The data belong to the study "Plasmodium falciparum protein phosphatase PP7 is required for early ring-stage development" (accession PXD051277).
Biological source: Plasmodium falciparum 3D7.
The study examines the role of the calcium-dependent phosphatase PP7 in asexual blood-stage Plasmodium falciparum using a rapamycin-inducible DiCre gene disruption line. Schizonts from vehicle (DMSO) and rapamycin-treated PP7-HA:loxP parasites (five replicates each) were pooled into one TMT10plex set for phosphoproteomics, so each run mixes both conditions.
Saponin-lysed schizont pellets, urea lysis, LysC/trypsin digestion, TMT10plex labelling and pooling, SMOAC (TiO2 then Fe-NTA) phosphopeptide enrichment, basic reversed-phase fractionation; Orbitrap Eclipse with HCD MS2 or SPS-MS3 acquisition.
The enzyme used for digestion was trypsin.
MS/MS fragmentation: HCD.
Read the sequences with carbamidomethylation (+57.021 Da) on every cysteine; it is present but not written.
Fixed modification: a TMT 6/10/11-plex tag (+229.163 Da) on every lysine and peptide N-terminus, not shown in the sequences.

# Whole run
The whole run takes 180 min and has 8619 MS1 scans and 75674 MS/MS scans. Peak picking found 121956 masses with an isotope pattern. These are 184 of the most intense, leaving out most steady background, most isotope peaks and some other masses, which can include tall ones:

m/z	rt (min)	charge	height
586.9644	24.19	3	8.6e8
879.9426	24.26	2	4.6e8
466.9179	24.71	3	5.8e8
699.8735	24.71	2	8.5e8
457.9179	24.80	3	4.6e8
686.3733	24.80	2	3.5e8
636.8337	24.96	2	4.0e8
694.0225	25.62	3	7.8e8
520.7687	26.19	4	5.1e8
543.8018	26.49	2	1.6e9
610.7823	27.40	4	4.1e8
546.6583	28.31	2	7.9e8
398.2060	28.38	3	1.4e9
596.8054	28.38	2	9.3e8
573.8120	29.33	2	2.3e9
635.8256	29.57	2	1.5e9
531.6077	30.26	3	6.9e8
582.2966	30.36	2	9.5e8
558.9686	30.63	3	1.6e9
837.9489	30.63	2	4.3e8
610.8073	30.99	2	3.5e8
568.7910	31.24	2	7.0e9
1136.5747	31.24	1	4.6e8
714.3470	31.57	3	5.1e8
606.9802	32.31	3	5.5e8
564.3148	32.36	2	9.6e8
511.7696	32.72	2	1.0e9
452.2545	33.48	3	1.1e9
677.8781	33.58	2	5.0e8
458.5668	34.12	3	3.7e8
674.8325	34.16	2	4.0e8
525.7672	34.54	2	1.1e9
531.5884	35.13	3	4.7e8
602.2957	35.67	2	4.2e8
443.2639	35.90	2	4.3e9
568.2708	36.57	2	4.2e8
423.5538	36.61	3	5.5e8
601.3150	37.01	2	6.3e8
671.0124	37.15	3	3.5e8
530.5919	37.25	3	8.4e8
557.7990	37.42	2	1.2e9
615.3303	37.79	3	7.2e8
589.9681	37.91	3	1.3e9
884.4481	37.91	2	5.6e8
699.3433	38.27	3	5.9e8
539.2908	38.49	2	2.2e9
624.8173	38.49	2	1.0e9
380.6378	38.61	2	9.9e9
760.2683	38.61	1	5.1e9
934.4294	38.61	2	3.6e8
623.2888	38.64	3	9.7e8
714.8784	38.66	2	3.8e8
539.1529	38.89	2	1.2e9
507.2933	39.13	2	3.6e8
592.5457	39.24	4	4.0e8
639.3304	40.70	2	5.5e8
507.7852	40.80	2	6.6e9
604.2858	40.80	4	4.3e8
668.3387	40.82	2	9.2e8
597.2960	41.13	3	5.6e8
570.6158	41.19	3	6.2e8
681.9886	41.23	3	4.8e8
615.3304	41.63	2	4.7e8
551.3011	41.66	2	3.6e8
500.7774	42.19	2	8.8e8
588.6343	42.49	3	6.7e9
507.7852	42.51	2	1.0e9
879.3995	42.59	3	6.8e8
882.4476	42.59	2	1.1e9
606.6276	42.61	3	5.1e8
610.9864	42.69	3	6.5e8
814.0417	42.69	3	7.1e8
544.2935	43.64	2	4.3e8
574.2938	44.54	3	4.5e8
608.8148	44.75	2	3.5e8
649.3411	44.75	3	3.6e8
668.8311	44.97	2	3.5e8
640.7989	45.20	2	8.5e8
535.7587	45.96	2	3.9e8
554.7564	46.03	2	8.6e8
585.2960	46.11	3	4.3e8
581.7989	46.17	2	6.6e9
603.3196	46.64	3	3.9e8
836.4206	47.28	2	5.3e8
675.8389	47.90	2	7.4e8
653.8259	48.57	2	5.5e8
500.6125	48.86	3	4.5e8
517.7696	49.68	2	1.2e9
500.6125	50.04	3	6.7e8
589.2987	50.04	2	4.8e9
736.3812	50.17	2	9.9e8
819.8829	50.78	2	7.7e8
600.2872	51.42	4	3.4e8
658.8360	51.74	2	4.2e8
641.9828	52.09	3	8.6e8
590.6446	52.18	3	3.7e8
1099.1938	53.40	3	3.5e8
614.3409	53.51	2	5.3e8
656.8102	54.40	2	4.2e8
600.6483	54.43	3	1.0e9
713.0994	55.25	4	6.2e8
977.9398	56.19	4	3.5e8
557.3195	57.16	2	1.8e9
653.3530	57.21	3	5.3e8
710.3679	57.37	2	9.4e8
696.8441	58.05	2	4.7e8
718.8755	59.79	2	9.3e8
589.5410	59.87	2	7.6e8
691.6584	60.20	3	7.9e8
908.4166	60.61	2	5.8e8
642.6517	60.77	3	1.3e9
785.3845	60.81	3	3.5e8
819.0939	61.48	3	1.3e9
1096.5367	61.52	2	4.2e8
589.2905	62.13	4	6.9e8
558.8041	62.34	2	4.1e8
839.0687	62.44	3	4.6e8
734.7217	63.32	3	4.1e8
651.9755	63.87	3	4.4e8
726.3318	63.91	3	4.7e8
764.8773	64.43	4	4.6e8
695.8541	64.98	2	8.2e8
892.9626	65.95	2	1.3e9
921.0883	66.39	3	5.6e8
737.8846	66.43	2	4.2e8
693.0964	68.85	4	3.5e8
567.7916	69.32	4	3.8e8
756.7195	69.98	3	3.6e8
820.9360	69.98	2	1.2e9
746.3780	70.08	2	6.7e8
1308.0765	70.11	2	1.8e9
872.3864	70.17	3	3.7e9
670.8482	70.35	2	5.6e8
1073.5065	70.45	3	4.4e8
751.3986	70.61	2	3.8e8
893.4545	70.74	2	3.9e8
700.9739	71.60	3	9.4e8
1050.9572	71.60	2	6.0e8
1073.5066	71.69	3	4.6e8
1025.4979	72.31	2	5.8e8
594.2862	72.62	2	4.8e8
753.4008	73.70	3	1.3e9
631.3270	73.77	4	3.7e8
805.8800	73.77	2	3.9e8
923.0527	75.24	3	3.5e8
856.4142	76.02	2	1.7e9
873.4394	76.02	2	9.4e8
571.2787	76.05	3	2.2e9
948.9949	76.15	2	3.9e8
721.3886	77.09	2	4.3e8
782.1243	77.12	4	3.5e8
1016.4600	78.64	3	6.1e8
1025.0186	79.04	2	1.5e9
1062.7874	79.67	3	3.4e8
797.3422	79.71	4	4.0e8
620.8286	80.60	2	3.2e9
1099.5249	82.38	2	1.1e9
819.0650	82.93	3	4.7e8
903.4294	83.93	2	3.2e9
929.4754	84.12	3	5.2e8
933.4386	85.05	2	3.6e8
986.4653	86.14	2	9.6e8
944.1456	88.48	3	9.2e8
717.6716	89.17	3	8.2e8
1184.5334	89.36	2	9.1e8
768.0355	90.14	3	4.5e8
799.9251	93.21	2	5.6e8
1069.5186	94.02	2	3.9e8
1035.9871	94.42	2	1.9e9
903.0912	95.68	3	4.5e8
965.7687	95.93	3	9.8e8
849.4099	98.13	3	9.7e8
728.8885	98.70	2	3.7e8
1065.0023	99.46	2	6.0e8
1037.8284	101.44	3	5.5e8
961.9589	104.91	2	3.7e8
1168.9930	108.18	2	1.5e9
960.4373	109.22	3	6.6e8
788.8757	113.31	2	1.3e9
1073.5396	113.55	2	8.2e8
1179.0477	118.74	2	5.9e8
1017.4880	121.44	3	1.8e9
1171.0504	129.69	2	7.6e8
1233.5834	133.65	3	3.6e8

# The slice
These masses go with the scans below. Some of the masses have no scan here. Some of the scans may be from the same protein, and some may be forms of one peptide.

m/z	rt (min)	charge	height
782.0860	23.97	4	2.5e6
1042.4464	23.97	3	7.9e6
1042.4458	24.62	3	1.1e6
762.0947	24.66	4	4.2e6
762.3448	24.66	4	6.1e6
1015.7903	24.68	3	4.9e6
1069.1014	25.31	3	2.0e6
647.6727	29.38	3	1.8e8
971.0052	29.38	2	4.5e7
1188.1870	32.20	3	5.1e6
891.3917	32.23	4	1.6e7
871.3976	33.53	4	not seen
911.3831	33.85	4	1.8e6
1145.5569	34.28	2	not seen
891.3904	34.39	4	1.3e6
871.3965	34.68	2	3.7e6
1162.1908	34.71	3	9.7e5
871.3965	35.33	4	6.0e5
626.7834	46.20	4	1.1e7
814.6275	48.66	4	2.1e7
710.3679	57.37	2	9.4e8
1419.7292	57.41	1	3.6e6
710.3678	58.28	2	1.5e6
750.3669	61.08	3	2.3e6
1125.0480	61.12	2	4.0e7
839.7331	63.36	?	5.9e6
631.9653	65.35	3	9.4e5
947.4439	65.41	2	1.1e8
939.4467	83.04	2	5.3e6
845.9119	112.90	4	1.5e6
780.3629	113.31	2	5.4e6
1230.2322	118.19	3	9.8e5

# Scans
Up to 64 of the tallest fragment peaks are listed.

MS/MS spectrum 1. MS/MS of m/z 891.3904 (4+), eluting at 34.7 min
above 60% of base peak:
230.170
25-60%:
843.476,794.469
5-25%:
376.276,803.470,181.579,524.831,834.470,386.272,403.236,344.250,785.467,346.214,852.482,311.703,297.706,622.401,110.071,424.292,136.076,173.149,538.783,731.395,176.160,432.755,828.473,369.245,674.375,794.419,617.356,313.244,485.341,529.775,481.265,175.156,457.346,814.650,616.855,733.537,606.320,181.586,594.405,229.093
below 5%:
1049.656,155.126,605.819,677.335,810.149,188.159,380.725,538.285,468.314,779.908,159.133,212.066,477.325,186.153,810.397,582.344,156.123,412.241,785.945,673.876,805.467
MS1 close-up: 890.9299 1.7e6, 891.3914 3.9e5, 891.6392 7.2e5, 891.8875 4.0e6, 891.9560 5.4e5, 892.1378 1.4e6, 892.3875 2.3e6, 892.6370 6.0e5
Possible sequences:
1) RVHS(ph)NSS(ph)NYNNNNNNNS(ph)DSNNKK: 30%
2) RVHS(ph)NSSNY(ph)NNNNNNNS(ph)DSNNKK: 25%
3) RVHS(ph)NS(ph)SNYNNNNNNNS(ph)DSNNKK: 20%
4) RVHS(ph)NSS(ph)NY(ph)NNNNNNNSDSNNKK: 5%
Peak annotations (best match): {"110.071": "imm(H)", "136.076": "imm(Y)", "230.170": "tag ion", "311.703": "b3 2+", "346.214": "b4-H3PO4 2+", "376.276": "y1", "386.272": "b1", "403.236": "b5-H3PO4 2+", "424.292": "y3 2+", "457.346": "a2", "468.314": "b2-NH3", "485.341": "b2", "524.831": "y5 2+", "582.344": "y6 2+", "594.405": "a3", "616.855": "y7-H3PO4 2+", "617.356": "y7-H3PO4 2+ M+1", "622.401": "b3", "673.876": "y8-H3PO4 2+", "733.537": "y2", "805.467": "b5-H3PO4"}

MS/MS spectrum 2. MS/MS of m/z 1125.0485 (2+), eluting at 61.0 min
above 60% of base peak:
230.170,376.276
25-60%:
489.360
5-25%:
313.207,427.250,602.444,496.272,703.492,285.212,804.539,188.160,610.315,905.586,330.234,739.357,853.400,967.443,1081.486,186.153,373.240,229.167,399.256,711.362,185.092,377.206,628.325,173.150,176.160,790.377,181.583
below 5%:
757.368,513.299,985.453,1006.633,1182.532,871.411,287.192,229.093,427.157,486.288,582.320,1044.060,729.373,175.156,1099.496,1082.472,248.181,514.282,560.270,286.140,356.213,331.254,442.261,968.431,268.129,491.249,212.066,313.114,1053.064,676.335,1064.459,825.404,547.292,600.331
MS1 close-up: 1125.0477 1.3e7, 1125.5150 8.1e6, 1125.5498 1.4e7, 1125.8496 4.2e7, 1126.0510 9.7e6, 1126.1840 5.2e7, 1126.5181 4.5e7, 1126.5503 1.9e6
Possible sequences:
1) M(ox)NS(ph)NENNNTTTTIIK: 98%
Peak annotations: {"230.170": "tag ion", "376.276": "y1", "377.206": "b1", "427.250": "b2-CH4SO", "489.360": "y2", "491.249": "b2", "560.270": "b3-H3PO4", "602.444": "y3", "703.492": "y4", "804.539": "y5", "871.411": "y13-NH3 2+", "905.586": "y6", "1006.633": "y7"}

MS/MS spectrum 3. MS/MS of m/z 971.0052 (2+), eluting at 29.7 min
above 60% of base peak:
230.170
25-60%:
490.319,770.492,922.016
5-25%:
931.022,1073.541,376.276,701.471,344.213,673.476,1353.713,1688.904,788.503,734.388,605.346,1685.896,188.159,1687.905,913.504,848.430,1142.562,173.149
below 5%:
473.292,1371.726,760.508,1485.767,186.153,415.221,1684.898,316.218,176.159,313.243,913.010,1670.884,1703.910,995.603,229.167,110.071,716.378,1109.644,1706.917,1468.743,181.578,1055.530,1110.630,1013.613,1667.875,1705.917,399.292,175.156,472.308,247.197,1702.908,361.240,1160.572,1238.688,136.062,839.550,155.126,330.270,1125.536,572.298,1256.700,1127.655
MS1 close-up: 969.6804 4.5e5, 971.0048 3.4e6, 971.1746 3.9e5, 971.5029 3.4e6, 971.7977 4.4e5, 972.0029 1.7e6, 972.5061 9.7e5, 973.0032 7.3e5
Possible sequences:
1) NKS(ph)PQNEDNK: 99%
Peak annotations: {"230.170": "tag ion", "316.218": "a1", "344.213": "b1", "376.276": "y1", "472.308": "y2-H2O", "473.292": "y2-NH3", "490.319": "y2", "605.346": "y3", "673.476": "a2", "701.471": "b2", "716.378": "y4-H2O", "734.388": "y4", "770.492": "b3-H3PO4", "848.430": "y5", "922.016": "precursor-H3PO4 2+", "995.603": "b5-H3PO4", "1055.530": "y7-H2O", "1073.541": "y7", "1109.644": "b6-H3PO4", "1142.562": "y8-H3PO4", "1238.688": "b7-H3PO4", "1353.713": "b8-H3PO4"}

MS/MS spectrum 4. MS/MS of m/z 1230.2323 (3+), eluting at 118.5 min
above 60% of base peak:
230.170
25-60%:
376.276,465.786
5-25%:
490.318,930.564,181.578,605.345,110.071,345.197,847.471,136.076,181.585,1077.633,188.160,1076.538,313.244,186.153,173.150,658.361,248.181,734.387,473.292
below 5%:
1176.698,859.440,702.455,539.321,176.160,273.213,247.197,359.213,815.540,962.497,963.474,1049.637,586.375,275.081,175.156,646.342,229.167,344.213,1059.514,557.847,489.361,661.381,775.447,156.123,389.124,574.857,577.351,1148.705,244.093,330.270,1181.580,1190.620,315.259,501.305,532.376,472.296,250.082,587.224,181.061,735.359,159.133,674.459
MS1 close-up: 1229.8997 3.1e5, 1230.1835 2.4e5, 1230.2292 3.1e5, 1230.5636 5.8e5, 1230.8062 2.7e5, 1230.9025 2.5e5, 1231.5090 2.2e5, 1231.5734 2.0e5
Possible sequences:
1) DKLDFVCNS(ph)NT(ph)PTCNNINDLEDNK with an M+1 precursor: 50%
2) DKLDFVCNSNT(ph)PT(ph)CNNINDLEDNK with an M+1 precursor: 30%
3) DKLDFVCNS(ph)NTPT(ph)CNNINDLEDNK with an M+1 precursor: 10%
Peak annotations (best match): {"230.170": "tag ion", "345.197": "b1", "376.276": "y1", "389.124": "internal-CNN", "465.786": "b4 2+", "473.292": "y2-NH3", "490.318": "y2", "539.321": "b5 2+", "586.375": "internal-KLD", "587.224": "internal-PTCNN", "605.345": "y3", "674.459": "a2", "702.455": "b2", "734.387": "y4", "815.540": "b3", "847.471": "y5", "930.564": "b4", "962.497": "y6", "1049.637": "a5", "1059.514": "y7-NH3", "1076.538": "y7", "1077.633": "b5", "1148.705": "a6", "1176.698": "b6"}

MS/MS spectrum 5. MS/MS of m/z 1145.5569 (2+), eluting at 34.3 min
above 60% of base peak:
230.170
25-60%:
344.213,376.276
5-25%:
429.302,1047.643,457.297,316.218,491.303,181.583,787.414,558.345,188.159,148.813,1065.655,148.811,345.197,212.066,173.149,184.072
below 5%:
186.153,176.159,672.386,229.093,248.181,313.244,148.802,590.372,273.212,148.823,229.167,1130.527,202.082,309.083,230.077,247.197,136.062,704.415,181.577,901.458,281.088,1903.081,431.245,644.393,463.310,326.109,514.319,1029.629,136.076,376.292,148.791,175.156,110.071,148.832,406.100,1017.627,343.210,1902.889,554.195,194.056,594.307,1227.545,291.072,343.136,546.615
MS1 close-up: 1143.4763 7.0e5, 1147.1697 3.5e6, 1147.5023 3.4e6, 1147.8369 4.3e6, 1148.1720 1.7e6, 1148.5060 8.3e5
Possible sequences:
1) NITNDNNDNNNNNVDK: 99%
Peak annotations: {"230.170": "tag ion", "316.218": "a1", "343.136": "internal-NNN", "344.213": "b1", "376.276": "y1", "429.302": "a2", "457.297": "b2", "491.303": "y2", "558.345": "b3", "590.372": "y3", "644.393": "a4", "672.386": "b4", "704.415": "y4", "787.414": "b5", "901.458": "b6", "1130.527": "b8", "1227.545": "b9-NH3"}

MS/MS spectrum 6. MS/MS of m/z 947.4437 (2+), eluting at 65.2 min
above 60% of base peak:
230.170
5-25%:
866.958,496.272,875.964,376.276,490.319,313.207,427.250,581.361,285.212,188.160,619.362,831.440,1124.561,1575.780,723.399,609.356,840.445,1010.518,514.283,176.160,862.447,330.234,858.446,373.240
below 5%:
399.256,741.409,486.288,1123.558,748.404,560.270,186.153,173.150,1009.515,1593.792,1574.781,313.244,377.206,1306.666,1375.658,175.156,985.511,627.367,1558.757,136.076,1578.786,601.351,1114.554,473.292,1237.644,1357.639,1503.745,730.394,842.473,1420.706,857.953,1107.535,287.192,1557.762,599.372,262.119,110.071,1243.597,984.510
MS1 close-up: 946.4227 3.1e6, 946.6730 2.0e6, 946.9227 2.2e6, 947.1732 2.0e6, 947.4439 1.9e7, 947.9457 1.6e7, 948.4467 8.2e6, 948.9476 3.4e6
Possible sequences:
1) M(ox)NS(ph)INFNEENK: 99%
Peak annotations: {"230.170": "tag ion", "376.276": "y1", "377.206": "b1", "427.250": "b2-CH4SO", "473.292": "y2-NH3", "490.319": "y2", "560.270": "b3-H3PO4", "601.351": "y3-H2O", "619.362": "y3", "730.394": "y4-H2O", "748.404": "y4", "862.447": "y5", "1009.515": "y6", "1123.558": "y7"}

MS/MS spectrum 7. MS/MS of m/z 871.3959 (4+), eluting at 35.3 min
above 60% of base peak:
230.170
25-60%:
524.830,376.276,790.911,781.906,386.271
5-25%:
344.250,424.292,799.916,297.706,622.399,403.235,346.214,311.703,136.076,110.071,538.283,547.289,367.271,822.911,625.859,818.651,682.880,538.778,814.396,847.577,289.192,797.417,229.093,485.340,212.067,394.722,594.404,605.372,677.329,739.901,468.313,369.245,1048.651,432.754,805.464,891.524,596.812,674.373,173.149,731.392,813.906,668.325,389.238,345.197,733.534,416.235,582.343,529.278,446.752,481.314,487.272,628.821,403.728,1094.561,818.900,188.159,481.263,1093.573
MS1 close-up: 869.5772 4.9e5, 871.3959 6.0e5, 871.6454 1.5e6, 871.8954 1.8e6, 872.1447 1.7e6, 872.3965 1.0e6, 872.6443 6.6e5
Possible sequences:
1) RVHS(ph)NSSNY(ph)NNNNNNNSDSNNKK: 45%
2) RVHS(ph)NSSNYNNNNNNNS(ph)DSNNKK: 40%
Peak annotations (best match): {"110.071": "imm(H)", "136.076": "imm(Y)", "229.093": "internal-NN", "230.170": "tag ion", "311.703": "b3 2+", "346.214": "b4-H3PO4 2+", "367.271": "y2 2+", "376.276": "y1", "386.271": "b1", "403.235": "b5-H3PO4 2+", "424.292": "y3 2+", "446.752": "b6-H3PO4 2+", "468.313": "b2-NH3", "481.314": "y4 2+", "485.340": "b2", "524.830": "y5 2+", "547.289": "b8-H3PO4 2+", "582.343": "y6 2+", "594.404": "a3", "605.372": "b3-NH3", "622.399": "b3", "625.859": "y7 2+", "674.373": "y8-NH3 2+", "682.880": "y8 2+", "731.392": "y9-NH3 2+", "733.534": "y2", "739.901": "y9 2+", "805.464": "b5-H3PO4", "847.577": "y3", "1048.651": "y5", "1093.573": "b8-H3PO4"}

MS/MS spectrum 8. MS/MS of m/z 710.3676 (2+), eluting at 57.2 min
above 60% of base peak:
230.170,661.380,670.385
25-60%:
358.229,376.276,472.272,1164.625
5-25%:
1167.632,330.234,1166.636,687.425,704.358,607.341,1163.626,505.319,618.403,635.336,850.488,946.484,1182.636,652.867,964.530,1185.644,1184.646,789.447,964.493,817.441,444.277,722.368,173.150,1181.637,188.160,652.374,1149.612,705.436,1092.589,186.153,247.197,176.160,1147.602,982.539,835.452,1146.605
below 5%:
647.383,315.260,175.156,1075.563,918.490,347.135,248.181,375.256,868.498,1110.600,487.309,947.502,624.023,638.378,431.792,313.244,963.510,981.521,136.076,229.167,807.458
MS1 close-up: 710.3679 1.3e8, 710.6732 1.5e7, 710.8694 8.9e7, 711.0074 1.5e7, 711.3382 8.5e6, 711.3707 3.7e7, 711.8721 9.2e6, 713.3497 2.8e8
Possible sequences:
1) QNYS(ph)LEK: 99%
Peak annotations: {"136.076": "imm(Y)", "230.170": "tag ion", "330.234": "a1", "358.229": "b1", "376.276": "y1", "444.277": "a2", "472.272": "b2", "487.309": "y2-H2O", "505.319": "y2", "607.341": "a3", "618.403": "y3", "635.336": "b3", "661.380": "precursor-H3PO4 2+", "687.425": "y4-H3PO4", "704.358": "b4-H3PO4", "817.441": "b5-H3PO4", "850.488": "y5-H3PO4", "946.484": "b6-H3PO4", "964.530": "y6-H3PO4"}

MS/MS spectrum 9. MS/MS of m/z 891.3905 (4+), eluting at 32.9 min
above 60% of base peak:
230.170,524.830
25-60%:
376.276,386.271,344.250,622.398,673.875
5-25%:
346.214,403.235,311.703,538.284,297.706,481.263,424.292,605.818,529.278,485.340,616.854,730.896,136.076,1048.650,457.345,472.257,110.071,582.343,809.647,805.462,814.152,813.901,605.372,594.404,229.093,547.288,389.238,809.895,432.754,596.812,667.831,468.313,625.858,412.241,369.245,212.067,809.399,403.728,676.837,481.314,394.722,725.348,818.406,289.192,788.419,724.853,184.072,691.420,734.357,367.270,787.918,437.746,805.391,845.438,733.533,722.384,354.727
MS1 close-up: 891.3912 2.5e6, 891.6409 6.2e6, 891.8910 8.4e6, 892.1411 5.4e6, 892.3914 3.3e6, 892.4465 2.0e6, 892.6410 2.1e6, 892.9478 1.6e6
Possible sequences:
1) RVHS(ph)NSSNY(ph)NNNNNNNS(ph)DSNNKK: 80%
2) RVHS(ph)NSS(ph)NYNNNNNNNS(ph)DSNNKK: 5%
Peak annotations (best match): {"110.071": "imm(H)", "136.076": "imm(Y)", "229.093": "internal-NN", "230.170": "tag ion", "311.703": "b3 2+", "346.214": "b4-H3PO4 2+", "367.270": "y2 2+", "376.276": "y1", "386.271": "b1", "403.235": "b5-H3PO4 2+", "424.292": "y3 2+", "457.345": "a2", "468.313": "b2-NH3", "481.314": "y4 2+", "485.340": "b2", "524.830": "y5 2+", "547.288": "b8-H3PO4 2+", "582.343": "y6 2+", "594.404": "a3", "605.372": "b3-NH3", "616.854": "y7-H3PO4 2+", "622.398": "b3", "673.875": "y8-H3PO4 2+", "691.420": "b4-H3PO4", "730.896": "y9-H3PO4 2+", "733.533": "y2", "787.918": "y10-H3PO4 2+", "788.419": "y10-H3PO4 2+ M+1", "805.462": "b5-H3PO4", "1048.650": "y5"}

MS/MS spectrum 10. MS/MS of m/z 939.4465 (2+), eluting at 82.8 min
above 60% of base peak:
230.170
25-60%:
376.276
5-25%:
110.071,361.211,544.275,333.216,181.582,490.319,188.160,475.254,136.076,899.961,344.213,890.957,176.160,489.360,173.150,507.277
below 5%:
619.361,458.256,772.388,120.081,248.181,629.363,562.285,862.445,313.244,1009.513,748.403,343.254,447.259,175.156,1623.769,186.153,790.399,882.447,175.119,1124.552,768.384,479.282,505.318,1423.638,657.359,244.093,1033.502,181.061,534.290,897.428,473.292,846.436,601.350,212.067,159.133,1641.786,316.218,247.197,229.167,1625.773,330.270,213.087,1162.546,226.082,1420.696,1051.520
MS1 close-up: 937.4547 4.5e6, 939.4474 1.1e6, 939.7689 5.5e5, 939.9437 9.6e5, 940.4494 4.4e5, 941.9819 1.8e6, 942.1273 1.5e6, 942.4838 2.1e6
Against scan 6, this peptide measures about 15.99 Da lighter. Recurring here: scan 6's y1, y2, y3, y4, y5 and y6. Shifted by that mass: that scan's b1 to 361.211.
Possible sequences:
1) MNS(ph)INFNEENK: 99%
Peak annotations: {"120.081": "imm(F)", "230.170": "tag ion", "333.216": "a1", "361.211": "b1", "376.276": "y1", "447.259": "a2", "473.292": "y2-NH3", "475.254": "b2", "490.319": "y2", "544.275": "b3-H3PO4", "562.285": "y7 2+", "601.350": "y3-H2O", "619.361": "y3", "657.359": "b4-H3PO4", "748.403": "y4", "862.445": "y5", "1009.513": "y6"}

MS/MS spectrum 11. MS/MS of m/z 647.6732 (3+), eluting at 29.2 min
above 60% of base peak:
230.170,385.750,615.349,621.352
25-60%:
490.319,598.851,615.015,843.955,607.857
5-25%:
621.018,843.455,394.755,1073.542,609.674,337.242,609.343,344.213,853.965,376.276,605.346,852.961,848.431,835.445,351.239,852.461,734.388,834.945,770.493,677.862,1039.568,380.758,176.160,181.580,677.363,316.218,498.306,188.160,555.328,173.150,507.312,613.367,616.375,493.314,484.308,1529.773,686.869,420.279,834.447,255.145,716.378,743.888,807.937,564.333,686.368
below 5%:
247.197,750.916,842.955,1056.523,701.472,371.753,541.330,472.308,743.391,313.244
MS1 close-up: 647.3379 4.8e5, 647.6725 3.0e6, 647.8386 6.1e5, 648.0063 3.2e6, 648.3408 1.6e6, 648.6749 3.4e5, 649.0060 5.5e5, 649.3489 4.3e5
The same neutral mass as scan 3, in a different charge state. Shared peaks include that scan's b1, b2, y1, y2, y3, y4, y5 and y7.
Possible sequences:
1) NKS(ph)PQNEDNK: 99%
Peak annotations: {"230.170": "tag ion", "316.218": "a1", "344.213": "b1", "351.239": "b2 2+", "376.276": "y1", "385.750": "b3-H3PO4 2+", "472.308": "y2-H2O", "490.319": "y2", "498.306": "b5-H3PO4 2+", "555.328": "b6-H3PO4 2+", "605.346": "y3", "615.015": "precursor-H3PO4 3+", "677.363": "b8-H3PO4 2+", "677.862": "b8-H3PO4 2+ M+1", "701.472": "b2", "716.378": "y4-H2O", "734.388": "y4", "770.493": "b3-H3PO4", "848.431": "y5", "1056.523": "y7-NH3", "1073.542": "y7"}

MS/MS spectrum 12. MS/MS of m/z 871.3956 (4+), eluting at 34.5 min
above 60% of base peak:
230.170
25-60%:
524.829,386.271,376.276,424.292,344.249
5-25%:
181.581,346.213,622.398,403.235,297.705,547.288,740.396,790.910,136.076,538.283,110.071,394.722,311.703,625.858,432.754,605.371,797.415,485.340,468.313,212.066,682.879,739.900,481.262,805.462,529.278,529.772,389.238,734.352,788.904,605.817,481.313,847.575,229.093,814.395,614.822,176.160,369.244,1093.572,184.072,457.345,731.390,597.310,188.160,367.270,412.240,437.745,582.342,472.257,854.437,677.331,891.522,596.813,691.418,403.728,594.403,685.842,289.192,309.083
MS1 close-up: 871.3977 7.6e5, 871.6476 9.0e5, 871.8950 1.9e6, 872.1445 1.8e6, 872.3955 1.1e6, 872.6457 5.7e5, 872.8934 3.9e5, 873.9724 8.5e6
Possible sequences:
1) RVHS(ph)NSSNYNNNNNNNS(ph)DSNNKK: 45%
2) RVHS(ph)NSSNY(ph)NNNNNNNSDSNNKK: 30%
Peak annotations (best match): {"110.071": "imm(H)", "136.076": "imm(Y)", "229.093": "internal-NN", "230.170": "tag ion", "311.703": "b3 2+", "346.213": "b4-H3PO4 2+", "367.270": "y2 2+", "376.276": "y1", "386.271": "b1", "403.235": "b5-H3PO4 2+", "424.292": "y3 2+", "457.345": "a2", "468.313": "b2-NH3", "481.313": "y4 2+", "485.340": "b2", "524.829": "y5 2+", "547.288": "b8-H3PO4 2+", "582.342": "y6 2+", "594.403": "a3", "605.371": "b3-NH3", "622.398": "b3", "685.842": "b10-H3PO4 2+", "691.418": "b4-H3PO4", "805.462": "b5-H3PO4", "847.575": "y3", "1093.572": "b8-H3PO4"}

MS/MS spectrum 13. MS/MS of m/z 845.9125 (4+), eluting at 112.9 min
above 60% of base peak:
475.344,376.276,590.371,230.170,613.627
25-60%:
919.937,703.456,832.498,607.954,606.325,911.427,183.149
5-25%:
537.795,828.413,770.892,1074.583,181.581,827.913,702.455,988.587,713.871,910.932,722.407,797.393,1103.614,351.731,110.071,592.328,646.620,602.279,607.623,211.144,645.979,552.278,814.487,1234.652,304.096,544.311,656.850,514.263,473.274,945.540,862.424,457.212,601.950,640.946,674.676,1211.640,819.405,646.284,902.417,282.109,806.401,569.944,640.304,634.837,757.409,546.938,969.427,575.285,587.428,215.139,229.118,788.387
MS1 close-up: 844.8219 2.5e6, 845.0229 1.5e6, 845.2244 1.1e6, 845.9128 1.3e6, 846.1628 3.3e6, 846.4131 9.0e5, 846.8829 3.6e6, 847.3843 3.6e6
Possible sequences:
1) KDNEEHTNNNS(ph)DPIMDGVELDVK: 99%
Peak annotations: {"110.071": "imm(H)", "183.149": "internal-PI-CO", "211.144": "internal-PI", "229.118": "internal-VE", "230.170": "tag ion", "304.096": "internal-MDG", "351.731": "b2 2+", "376.276": "y1", "457.212": "internal-DPIM", "473.274": "b4 2+", "475.344": "y2", "514.263": "b9 3+", "537.795": "b5 2+", "552.278": "b10 3+", "587.428": "b1", "590.371": "y3", "606.325": "b6 2+", "646.284": "b12 3+", "646.620": "b12 3+ M+1", "656.850": "b7 2+", "702.455": "b2", "703.456": "y4", "713.871": "b8 2+", "770.892": "b9 2+", "814.487": "y5-H2O", "819.405": "b10-NH3 2+", "827.913": "b10 2+", "828.413": "b10 2+ M+1", "832.498": "y5", "862.424": "b11-H3PO4 2+", "919.937": "b12-H3PO4 2+", "945.540": "b4", "969.427": "b21 3+", "988.587": "y7", "1074.583": "b5", "1103.614": "y8", "1211.640": "b6", "1234.652": "y9"}

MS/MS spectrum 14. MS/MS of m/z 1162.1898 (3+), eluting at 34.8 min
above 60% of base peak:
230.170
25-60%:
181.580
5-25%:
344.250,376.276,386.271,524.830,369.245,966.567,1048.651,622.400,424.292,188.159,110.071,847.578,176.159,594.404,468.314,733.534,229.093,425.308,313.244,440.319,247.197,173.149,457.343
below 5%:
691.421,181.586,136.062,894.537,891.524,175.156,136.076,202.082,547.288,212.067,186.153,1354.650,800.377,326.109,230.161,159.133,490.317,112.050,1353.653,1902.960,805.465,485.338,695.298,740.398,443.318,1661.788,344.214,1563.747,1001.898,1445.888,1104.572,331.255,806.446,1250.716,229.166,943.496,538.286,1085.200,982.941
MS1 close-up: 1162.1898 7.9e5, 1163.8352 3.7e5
Possible sequences:
1) RVHSNSS(ph)NY(ph)NNNNNNNSDSNNKK with an M+2 precursor: 20%
2) RVHSNS(ph)SNY(ph)NNNNNNNSDSNNKK with an M+2 precursor: 10%
3) RVHS(ph)NSSNY(ph)NNNNNNNSDSNNKK with an M+2 precursor: 10%
4) RVHS(ph)NS(ph)SNYNNNNNNN(deam)SDSNNKK with an M+1 precursor: 10%
Peak annotations (best match): {"110.071": "imm(H)", "136.076": "imm(Y)", "230.170": "tag ion", "376.276": "y1", "386.271": "b1", "424.292": "y3 2+", "457.343": "a2", "468.314": "b2-NH3", "485.338": "b2", "524.830": "y5 2+", "547.288": "b8-H3PO4 2+", "594.404": "a3", "622.400": "b3", "691.421": "b4-H2O", "733.534": "y2", "805.465": "b5-H2O", "806.446": "b5-NH3", "847.578": "y3", "1048.651": "y5", "1250.716": "y7"}

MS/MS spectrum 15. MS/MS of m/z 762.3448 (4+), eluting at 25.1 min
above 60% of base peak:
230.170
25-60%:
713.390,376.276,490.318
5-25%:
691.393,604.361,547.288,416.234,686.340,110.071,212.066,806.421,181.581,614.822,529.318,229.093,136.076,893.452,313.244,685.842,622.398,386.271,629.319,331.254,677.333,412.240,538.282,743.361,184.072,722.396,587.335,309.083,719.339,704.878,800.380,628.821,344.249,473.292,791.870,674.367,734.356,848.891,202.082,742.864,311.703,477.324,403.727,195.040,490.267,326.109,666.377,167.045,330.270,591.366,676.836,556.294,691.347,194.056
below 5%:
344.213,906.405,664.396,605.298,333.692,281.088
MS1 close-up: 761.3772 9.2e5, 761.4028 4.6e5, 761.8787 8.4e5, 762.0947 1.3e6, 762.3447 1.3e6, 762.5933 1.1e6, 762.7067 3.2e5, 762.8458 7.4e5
Possible sequences:
1) RVHSNSS(ph)NYNNNNNNNSDSNNK with an M+1 precursor: 65%
2) RVHSNS(ph)SNYNNNNNNNSDSNNK with an M+1 precursor: 30%
Peak annotations (best match): {"110.071": "imm(H)", "136.076": "imm(Y)", "230.170": "tag ion", "311.703": "b3 2+", "376.276": "y1", "386.271": "b1", "403.727": "b5-NH3 2+", "412.240": "b5 2+", "473.292": "y2-NH3", "490.267": "b7-H3PO4 2+", "490.318": "y2", "547.288": "b8-H3PO4 2+", "587.335": "y3-NH3", "604.361": "y3", "622.398": "b3", "628.821": "b9-H3PO4 2+", "629.319": "b9-H3PO4 2+ M+1", "674.367": "y4-NH3", "685.842": "b10-H3PO4 2+", "686.340": "b10-H3PO4 2+ M+1", "691.393": "y4", "742.864": "b11-H3PO4 2+", "743.361": "b11-H3PO4 2+ M+1", "806.421": "y5", "893.452": "y6"}

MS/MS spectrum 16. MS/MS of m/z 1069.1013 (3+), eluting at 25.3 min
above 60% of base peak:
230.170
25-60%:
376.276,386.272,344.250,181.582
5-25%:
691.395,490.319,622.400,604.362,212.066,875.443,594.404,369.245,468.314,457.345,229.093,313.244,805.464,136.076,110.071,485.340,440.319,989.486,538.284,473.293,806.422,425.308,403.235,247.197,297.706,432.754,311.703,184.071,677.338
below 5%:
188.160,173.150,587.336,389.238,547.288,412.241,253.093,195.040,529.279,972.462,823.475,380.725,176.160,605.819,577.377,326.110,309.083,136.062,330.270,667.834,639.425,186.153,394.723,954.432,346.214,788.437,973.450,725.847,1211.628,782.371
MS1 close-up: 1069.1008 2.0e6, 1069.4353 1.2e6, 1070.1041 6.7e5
Possible sequences:
1) RVHS(ph)NSSNY(ph)NNNNNNNS(ph)DSNNK: 60%
2) RVHSNSS(ph)NY(ph)NNNNNNNS(ph)DSNNK: 20%
3) RVHSNS(ph)SNY(ph)NNNNNNNS(ph)DSNNK: 10%
4) RVHS(ph)NS(ph)SNYNNNNNNNS(ph)DSNNK: 5%
Peak annotations (best match): {"110.071": "imm(H)", "136.076": "imm(Y)", "229.093": "internal-NN", "230.170": "tag ion", "311.703": "b3 2+", "346.214": "b4-H3PO4 2+", "376.276": "y1", "386.272": "b1", "403.235": "b5-H3PO4 2+", "457.345": "a2", "468.314": "b2-NH3", "473.293": "y2-NH3", "485.340": "b2", "490.319": "y2", "547.288": "b8-H3PO4 2+", "587.336": "y3-NH3", "594.404": "a3", "604.362": "y3", "622.400": "b3", "691.395": "y4", "805.464": "b5-H3PO4", "806.422": "y5", "875.443": "y6-H3PO4", "972.462": "b6-H2O", "973.450": "b6-NH3", "989.486": "y7-H3PO4"}

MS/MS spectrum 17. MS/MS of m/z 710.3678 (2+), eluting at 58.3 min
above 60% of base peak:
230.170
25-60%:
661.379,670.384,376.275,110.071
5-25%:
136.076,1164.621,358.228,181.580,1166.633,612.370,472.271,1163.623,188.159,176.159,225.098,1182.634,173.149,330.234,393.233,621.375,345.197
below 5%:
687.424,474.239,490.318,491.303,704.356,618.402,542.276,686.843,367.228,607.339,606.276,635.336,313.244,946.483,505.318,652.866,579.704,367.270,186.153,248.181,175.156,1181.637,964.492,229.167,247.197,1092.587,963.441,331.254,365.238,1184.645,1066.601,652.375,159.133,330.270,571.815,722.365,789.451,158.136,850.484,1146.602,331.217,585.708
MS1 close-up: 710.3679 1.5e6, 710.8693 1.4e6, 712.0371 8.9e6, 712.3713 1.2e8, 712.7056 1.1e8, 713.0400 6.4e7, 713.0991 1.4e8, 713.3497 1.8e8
The same precursor as scan 8. The peaks in common include scan 8's b1, b2, b3, y1, y2 and y3.
Possible sequences:
1) QNYS(ph)LEK: 98%
Peak annotations: {"136.076": "imm(Y)", "230.170": "tag ion", "330.234": "a1", "358.228": "b1", "376.275": "y1", "472.271": "b2", "505.318": "y2", "607.339": "a3", "618.402": "y3", "635.336": "b3", "661.379": "precursor-H3PO4 2+", "687.424": "y4-H3PO4", "704.356": "b4-H3PO4", "850.484": "y5-H3PO4", "946.483": "b6-H3PO4"}

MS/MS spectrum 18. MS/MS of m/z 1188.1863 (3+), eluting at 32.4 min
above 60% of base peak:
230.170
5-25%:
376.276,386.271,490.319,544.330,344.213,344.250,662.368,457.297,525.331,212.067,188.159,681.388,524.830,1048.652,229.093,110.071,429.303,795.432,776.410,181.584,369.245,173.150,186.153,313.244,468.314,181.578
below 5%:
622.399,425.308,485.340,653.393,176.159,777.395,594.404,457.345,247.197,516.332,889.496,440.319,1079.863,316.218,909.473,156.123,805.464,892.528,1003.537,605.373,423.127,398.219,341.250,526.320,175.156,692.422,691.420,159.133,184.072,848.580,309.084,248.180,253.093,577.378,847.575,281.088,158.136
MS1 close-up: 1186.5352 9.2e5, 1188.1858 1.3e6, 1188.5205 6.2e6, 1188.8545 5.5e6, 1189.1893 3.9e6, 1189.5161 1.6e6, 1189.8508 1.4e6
Possible sequences:
1) RVHS(ph)NS(ph)S(ph)NYNNNNNNNSDSNNKK: 15%
2) RVHS(ph)NSS(ph)NY(ph)NNNNNNNSDSNNKK: 15%
3) RVHS(ph)NS(ph)SNY(ph)NNNNNNNSDSNNKK: 15%
4) RVHS(ph)NSSNY(ph)NNNNNNNS(ph)DSNNKK: 10%
Peak annotations (best match): {"110.071": "imm(H)", "230.170": "tag ion", "376.276": "y1", "386.271": "b1", "457.345": "a2", "468.314": "b2-NH3", "485.340": "b2", "524.830": "y5 2+", "525.331": "y5 2+ M+1", "594.404": "a3", "605.373": "b3-NH3", "622.399": "b3", "691.420": "b4-H3PO4", "805.464": "b5-H3PO4", "847.575": "y3", "1048.652": "y5"}

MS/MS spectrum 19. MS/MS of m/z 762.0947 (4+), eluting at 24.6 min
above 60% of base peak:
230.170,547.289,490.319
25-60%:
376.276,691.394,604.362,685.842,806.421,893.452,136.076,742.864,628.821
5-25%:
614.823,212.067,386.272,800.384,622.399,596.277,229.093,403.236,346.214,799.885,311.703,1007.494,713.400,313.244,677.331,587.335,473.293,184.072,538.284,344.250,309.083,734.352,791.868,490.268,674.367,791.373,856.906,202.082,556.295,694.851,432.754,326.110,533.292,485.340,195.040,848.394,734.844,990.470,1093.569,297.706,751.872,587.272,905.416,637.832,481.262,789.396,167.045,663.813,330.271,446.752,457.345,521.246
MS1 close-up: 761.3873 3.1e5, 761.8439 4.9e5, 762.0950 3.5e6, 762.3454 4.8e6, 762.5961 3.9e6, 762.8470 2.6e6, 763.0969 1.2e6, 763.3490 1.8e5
Possible sequences:
1) RVHS(ph)NSSNYNNNNNNNSDSNNK: 99%
Peak annotations: {"136.076": "imm(Y)", "184.072": "internal-NS-H2O", "202.082": "internal-NS", "229.093": "internal-NN", "230.170": "tag ion", "311.703": "b3 2+", "346.214": "b4-H3PO4 2+", "376.276": "y1", "386.272": "b1", "403.236": "b5-H3PO4 2+", "446.752": "b6-H3PO4 2+", "457.345": "a2", "473.293": "y2-NH3", "485.340": "b2", "490.268": "b7-H3PO4 2+", "490.319": "y2", "547.289": "b8-H3PO4 2+", "587.272": "b8-H2O 2+", "587.335": "y3-NH3", "596.277": "b8 2+", "604.362": "y3", "622.399": "b3", "628.821": "b9-H3PO4 2+", "674.367": "y4-NH3", "685.842": "b10-H3PO4 2+", "691.394": "y4", "742.864": "b11-H3PO4 2+", "789.396": "b4", "799.885": "b12-H3PO4 2+", "800.384": "b12-H3PO4 2+ M+1", "806.421": "y5", "856.906": "b13-H3PO4 2+", "893.452": "y6", "990.470": "b6", "1007.494": "y7", "1093.569": "b8-H3PO4"}

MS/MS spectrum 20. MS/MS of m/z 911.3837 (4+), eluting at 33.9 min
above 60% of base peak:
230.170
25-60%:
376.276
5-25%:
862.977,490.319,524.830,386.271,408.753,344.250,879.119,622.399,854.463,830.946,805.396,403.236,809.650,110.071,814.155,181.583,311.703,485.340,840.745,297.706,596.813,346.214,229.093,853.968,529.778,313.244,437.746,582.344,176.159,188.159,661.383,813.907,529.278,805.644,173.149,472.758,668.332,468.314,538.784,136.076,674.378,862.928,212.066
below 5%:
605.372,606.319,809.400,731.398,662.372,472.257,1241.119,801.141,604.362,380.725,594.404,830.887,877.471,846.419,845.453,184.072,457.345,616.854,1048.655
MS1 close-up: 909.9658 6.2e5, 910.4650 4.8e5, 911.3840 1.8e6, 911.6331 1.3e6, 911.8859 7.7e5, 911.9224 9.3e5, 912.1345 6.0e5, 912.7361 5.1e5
Possible sequences:
1) RVHS(ph)NSS(ph)NY(ph)NNNNNNNS(ph)DSNNKK: 30%
2) RVHS(ph)NS(ph)S(ph)NYNNNNNNNS(ph)DSNNKK: 25%
3) RVHS(ph)NS(ph)SNY(ph)NNNNNNNS(ph)DSNNKK: 20%
4) RVHS(ph)NS(ph)S(ph)NY(ph)NNNNNNNSDSNNKK: 10%
Peak annotations (best match): {"110.071": "imm(H)", "136.076": "imm(Y)", "230.170": "tag ion", "311.703": "b3 2+", "346.214": "b4-H3PO4 2+", "376.276": "y1", "386.271": "b1", "403.236": "b5-H3PO4 2+", "457.345": "a2", "468.314": "b2-NH3", "485.340": "b2", "524.830": "y5 2+", "582.344": "y6 2+", "594.404": "a3", "605.372": "b3-NH3", "616.854": "y7-H3PO4 2+", "622.399": "b3", "1048.655": "y5"}

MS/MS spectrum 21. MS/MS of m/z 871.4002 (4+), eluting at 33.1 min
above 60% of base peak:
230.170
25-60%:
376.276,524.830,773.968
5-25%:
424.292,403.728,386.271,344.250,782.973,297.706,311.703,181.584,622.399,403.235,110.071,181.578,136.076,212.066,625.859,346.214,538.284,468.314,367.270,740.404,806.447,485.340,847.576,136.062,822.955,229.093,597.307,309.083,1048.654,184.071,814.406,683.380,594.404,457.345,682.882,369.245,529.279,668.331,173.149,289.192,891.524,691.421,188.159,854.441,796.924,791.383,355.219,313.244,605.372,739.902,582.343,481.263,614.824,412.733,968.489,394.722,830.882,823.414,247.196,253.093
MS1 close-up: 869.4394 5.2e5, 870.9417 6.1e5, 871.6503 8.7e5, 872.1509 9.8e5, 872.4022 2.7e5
Possible sequences:
1) RVHS(ph)NSS(ph)NYNNNNNNNSDSNNKK: 30%
2) RVHS(ph)NS(ph)SNYNNNNNNNSDSNNKK: 25%
3) RVHS(ph)NSSNY(ph)NNNNNNNSDSNNKK: 25%
4) RVHSNS(ph)S(ph)NYNNNNNNNSDSNNKK: 5%
Peak annotations (best match): {"110.071": "imm(H)", "136.076": "imm(Y)", "229.093": "internal-NN", "230.170": "tag ion", "311.703": "b3 2+", "346.214": "b4-H3PO4 2+", "367.270": "y2 2+", "376.276": "y1", "386.271": "b1", "403.235": "b5-H3PO4 2+", "424.292": "y3 2+", "457.345": "a2", "468.314": "b2-NH3", "485.340": "b2", "524.830": "y5 2+", "582.343": "y6 2+", "594.404": "a3", "605.372": "b3-NH3", "622.399": "b3", "625.859": "y7 2+", "682.882": "y8 2+", "683.380": "y8 2+ M+1", "691.421": "b4-H3PO4", "739.902": "y9 2+", "740.404": "y9 2+ M+1", "773.968": "b17 3+", "796.924": "y10 2+", "847.576": "y3", "1048.654": "y5"}

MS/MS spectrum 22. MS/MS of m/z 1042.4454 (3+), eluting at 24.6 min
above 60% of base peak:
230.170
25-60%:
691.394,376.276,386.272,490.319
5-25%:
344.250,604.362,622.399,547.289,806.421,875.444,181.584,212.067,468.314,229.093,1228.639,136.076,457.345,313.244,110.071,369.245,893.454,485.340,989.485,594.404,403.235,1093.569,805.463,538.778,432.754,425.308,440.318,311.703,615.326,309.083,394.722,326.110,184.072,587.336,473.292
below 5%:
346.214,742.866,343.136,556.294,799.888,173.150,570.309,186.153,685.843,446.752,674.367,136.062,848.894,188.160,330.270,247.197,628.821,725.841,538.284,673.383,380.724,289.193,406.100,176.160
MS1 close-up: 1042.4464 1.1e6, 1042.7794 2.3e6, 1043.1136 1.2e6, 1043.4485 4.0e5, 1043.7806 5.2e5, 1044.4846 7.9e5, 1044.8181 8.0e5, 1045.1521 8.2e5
Against scan 19, the neutral mass is about 79.96 Da heavier. Recurring here: that scan's b2, b3, b3 2+, y1, y2, y3, y4 and y5.
Possible sequences:
1) RVHS(ph)NSSNYNNNNNNNS(ph)DSNNK: 99%
Peak annotations: {"110.071": "imm(H)", "136.076": "imm(Y)", "229.093": "internal-NN", "230.170": "tag ion", "311.703": "b3 2+", "343.136": "internal-NNN", "346.214": "b4-H3PO4 2+", "376.276": "y1", "386.272": "b1", "403.235": "b5-H3PO4 2+", "446.752": "b6-H3PO4 2+", "457.345": "a2", "468.314": "b2-NH3", "473.292": "y2-NH3", "485.340": "b2", "490.319": "y2", "547.289": "b8-H3PO4 2+", "587.336": "y3-NH3", "594.404": "a3", "604.362": "y3", "622.399": "b3", "628.821": "b9-H3PO4 2+", "673.383": "y4-H2O", "674.367": "y4-NH3", "685.843": "b10-H3PO4 2+", "691.394": "y4", "742.866": "b11-H3PO4 2+", "799.888": "b12-H3PO4 2+", "805.463": "b5-H3PO4", "806.421": "y5", "875.444": "y6-H3PO4", "989.485": "y7-H3PO4", "1093.569": "b8-H3PO4"}

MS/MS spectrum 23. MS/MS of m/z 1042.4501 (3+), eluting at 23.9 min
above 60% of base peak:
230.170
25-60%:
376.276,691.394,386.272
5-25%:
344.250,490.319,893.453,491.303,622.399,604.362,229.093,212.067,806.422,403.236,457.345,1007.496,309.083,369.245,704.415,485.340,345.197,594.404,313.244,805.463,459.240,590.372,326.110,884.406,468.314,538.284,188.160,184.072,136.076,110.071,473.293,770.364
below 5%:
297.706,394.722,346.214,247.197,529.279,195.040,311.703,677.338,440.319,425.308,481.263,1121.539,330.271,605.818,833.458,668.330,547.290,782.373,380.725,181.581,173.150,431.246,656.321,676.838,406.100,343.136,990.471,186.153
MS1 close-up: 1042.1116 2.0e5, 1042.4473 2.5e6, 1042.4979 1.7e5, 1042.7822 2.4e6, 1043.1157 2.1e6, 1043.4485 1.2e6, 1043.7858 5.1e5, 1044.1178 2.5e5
The same precursor as scan 22. A modification may sit on another residue here, which would move the fragments between the two sites. Recurring here: scan 22's b2, b3, b3 2+, y1, y2, y3, y4 and y5.
Possible sequences:
1) RVHS(ph)NSSNY(ph)NNNNNNNSDSNNK: 85%
2) RVHS(ph)NSS(ph)NYNNNNNNNSDSNNK: 5%
Peak annotations (best match): {"110.071": "imm(H)", "136.076": "imm(Y)", "229.093": "internal-NN", "230.170": "tag ion", "311.703": "b3 2+", "343.136": "internal-NNN", "346.214": "b4-H3PO4 2+", "376.276": "y1", "386.272": "b1", "403.236": "b5-H3PO4 2+", "457.345": "a2", "468.314": "b2-NH3", "473.293": "y2-NH3", "485.340": "b2", "490.319": "y2", "547.290": "b8-H3PO4 2+", "594.404": "a3", "604.362": "y3", "622.399": "b3", "691.394": "y4", "805.463": "b5-H3PO4", "806.422": "y5", "893.453": "y6", "990.471": "b6", "1007.496": "y7", "1121.539": "y8"}

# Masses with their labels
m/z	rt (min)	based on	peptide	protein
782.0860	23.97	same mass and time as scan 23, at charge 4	RVHS(ph)NSSNY(ph)NNNNNNNSDSNNK (site uncertain)	histone acetyltransferase (Q8IB67)
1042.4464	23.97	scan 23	RVHS(ph)NSSNY(ph)NNNNNNNSDSNNK (site uncertain)	histone acetyltransferase (Q8IB67)
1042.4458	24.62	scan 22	RVHS(ph)NSSNYNNNNNNNS(ph)DSNNK	histone acetyltransferase (Q8IB67)
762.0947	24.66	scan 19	RVHS(ph)NSSNYNNNNNNNSDSNNK	histone acetyltransferase (Q8IB67)
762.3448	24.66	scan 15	RVHSNSS(ph)NYNNNNNNNSDSNNK with an M+1 precursor (site uncertain)	histone acetyltransferase (Q8IB67)
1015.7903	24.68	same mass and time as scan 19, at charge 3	RVHS(ph)NSSNYNNNNNNNSDSNNK	histone acetyltransferase (Q8IB67)
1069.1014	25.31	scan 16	RVHS(ph)NSSNY(ph)NNNNNNNS(ph)DSNNK (site uncertain)	histone acetyltransferase (Q8IB67)
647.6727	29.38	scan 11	NKS(ph)PQNEDNK	histone acetyltransferase (Q8IB67)
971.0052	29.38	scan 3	NKS(ph)PQNEDNK	histone acetyltransferase (Q8IB67)
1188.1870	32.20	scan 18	RVHS(ph)NS(ph)S(ph)NYNNNNNNNSDSNNKK (only a guess)	histone acetyltransferase (Q8IB67), if the peptide is right
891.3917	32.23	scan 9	RVHS(ph)NSSNY(ph)NNNNNNNS(ph)DSNNKK (site uncertain)	histone acetyltransferase (Q8IB67)
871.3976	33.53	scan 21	RVHS(ph)NSS(ph)NYNNNNNNNSDSNNKK (site uncertain)	histone acetyltransferase (Q8IB67)
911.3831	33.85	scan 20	RVHS(ph)NSS(ph)NY(ph)NNNNNNNS(ph)DSNNKK (site uncertain)	histone acetyltransferase (Q8IB67)
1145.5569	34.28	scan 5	NITNDNNDNNNNNVDK	histone acetyltransferase (Q8IB67)
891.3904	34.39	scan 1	RVHS(ph)NSS(ph)NYNNNNNNNS(ph)DSNNKK (only a guess)	histone acetyltransferase (Q8IB67), if the peptide is right
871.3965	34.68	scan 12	RVHS(ph)NSSNYNNNNNNNS(ph)DSNNKK (only a guess)	histone acetyltransferase (Q8IB67), if the peptide is right
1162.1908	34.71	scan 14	RVHSNSS(ph)NY(ph)NNNNNNNSDSNNKK with an M+2 precursor (only a guess)	histone acetyltransferase (Q8IB67), if the peptide is right
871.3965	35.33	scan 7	RVHS(ph)NSSNY(ph)NNNNNNNSDSNNKK (site uncertain)	histone acetyltransferase (Q8IB67)
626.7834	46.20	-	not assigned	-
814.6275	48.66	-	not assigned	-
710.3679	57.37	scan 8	QNYS(ph)LEK	histone acetyltransferase (Q8IB67)
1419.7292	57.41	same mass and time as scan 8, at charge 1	QNYS(ph)LEK	histone acetyltransferase (Q8IB67)
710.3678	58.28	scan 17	QNYS(ph)LEK	histone acetyltransferase (Q8IB67)
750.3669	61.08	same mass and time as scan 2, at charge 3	M(ox)NS(ph)NENNNTTTTIIK	histone acetyltransferase (Q8IB67)
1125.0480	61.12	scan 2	M(ox)NS(ph)NENNNTTTTIIK	histone acetyltransferase (Q8IB67)
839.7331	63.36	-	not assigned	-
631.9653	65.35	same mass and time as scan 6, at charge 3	M(ox)NS(ph)INFNEENK	histone acetyltransferase (Q8IB67)
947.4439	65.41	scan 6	M(ox)NS(ph)INFNEENK	histone acetyltransferase (Q8IB67)
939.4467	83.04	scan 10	MNS(ph)INFNEENK	histone acetyltransferase (Q8IB67)
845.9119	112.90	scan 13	KDNEEHTNNNS(ph)DPIMDGVELDVK	histone acetyltransferase (Q8IB67)
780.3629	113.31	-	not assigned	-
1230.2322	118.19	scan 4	DKLDFVCNS(ph)NT(ph)PTCNNINDLEDNK with an M+1 precursor (site uncertain)	histone acetyltransferase (Q8IB67)

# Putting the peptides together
- Scans 2, 3, 4, 5, 6, 7, 8, 9, 10, 11, 13, 15, 16, 17, 19, 20, 21, 22 and 23: 9 peptides of histone acetyltransferase (PF3D7_0823300, Q8IB67). These scans cover residues 408-418, 638-660, 664-678, 749-772, 781-810 and 917-942 of its 1465 residues. Scans 1, 12, 14 and 18 may belong here too.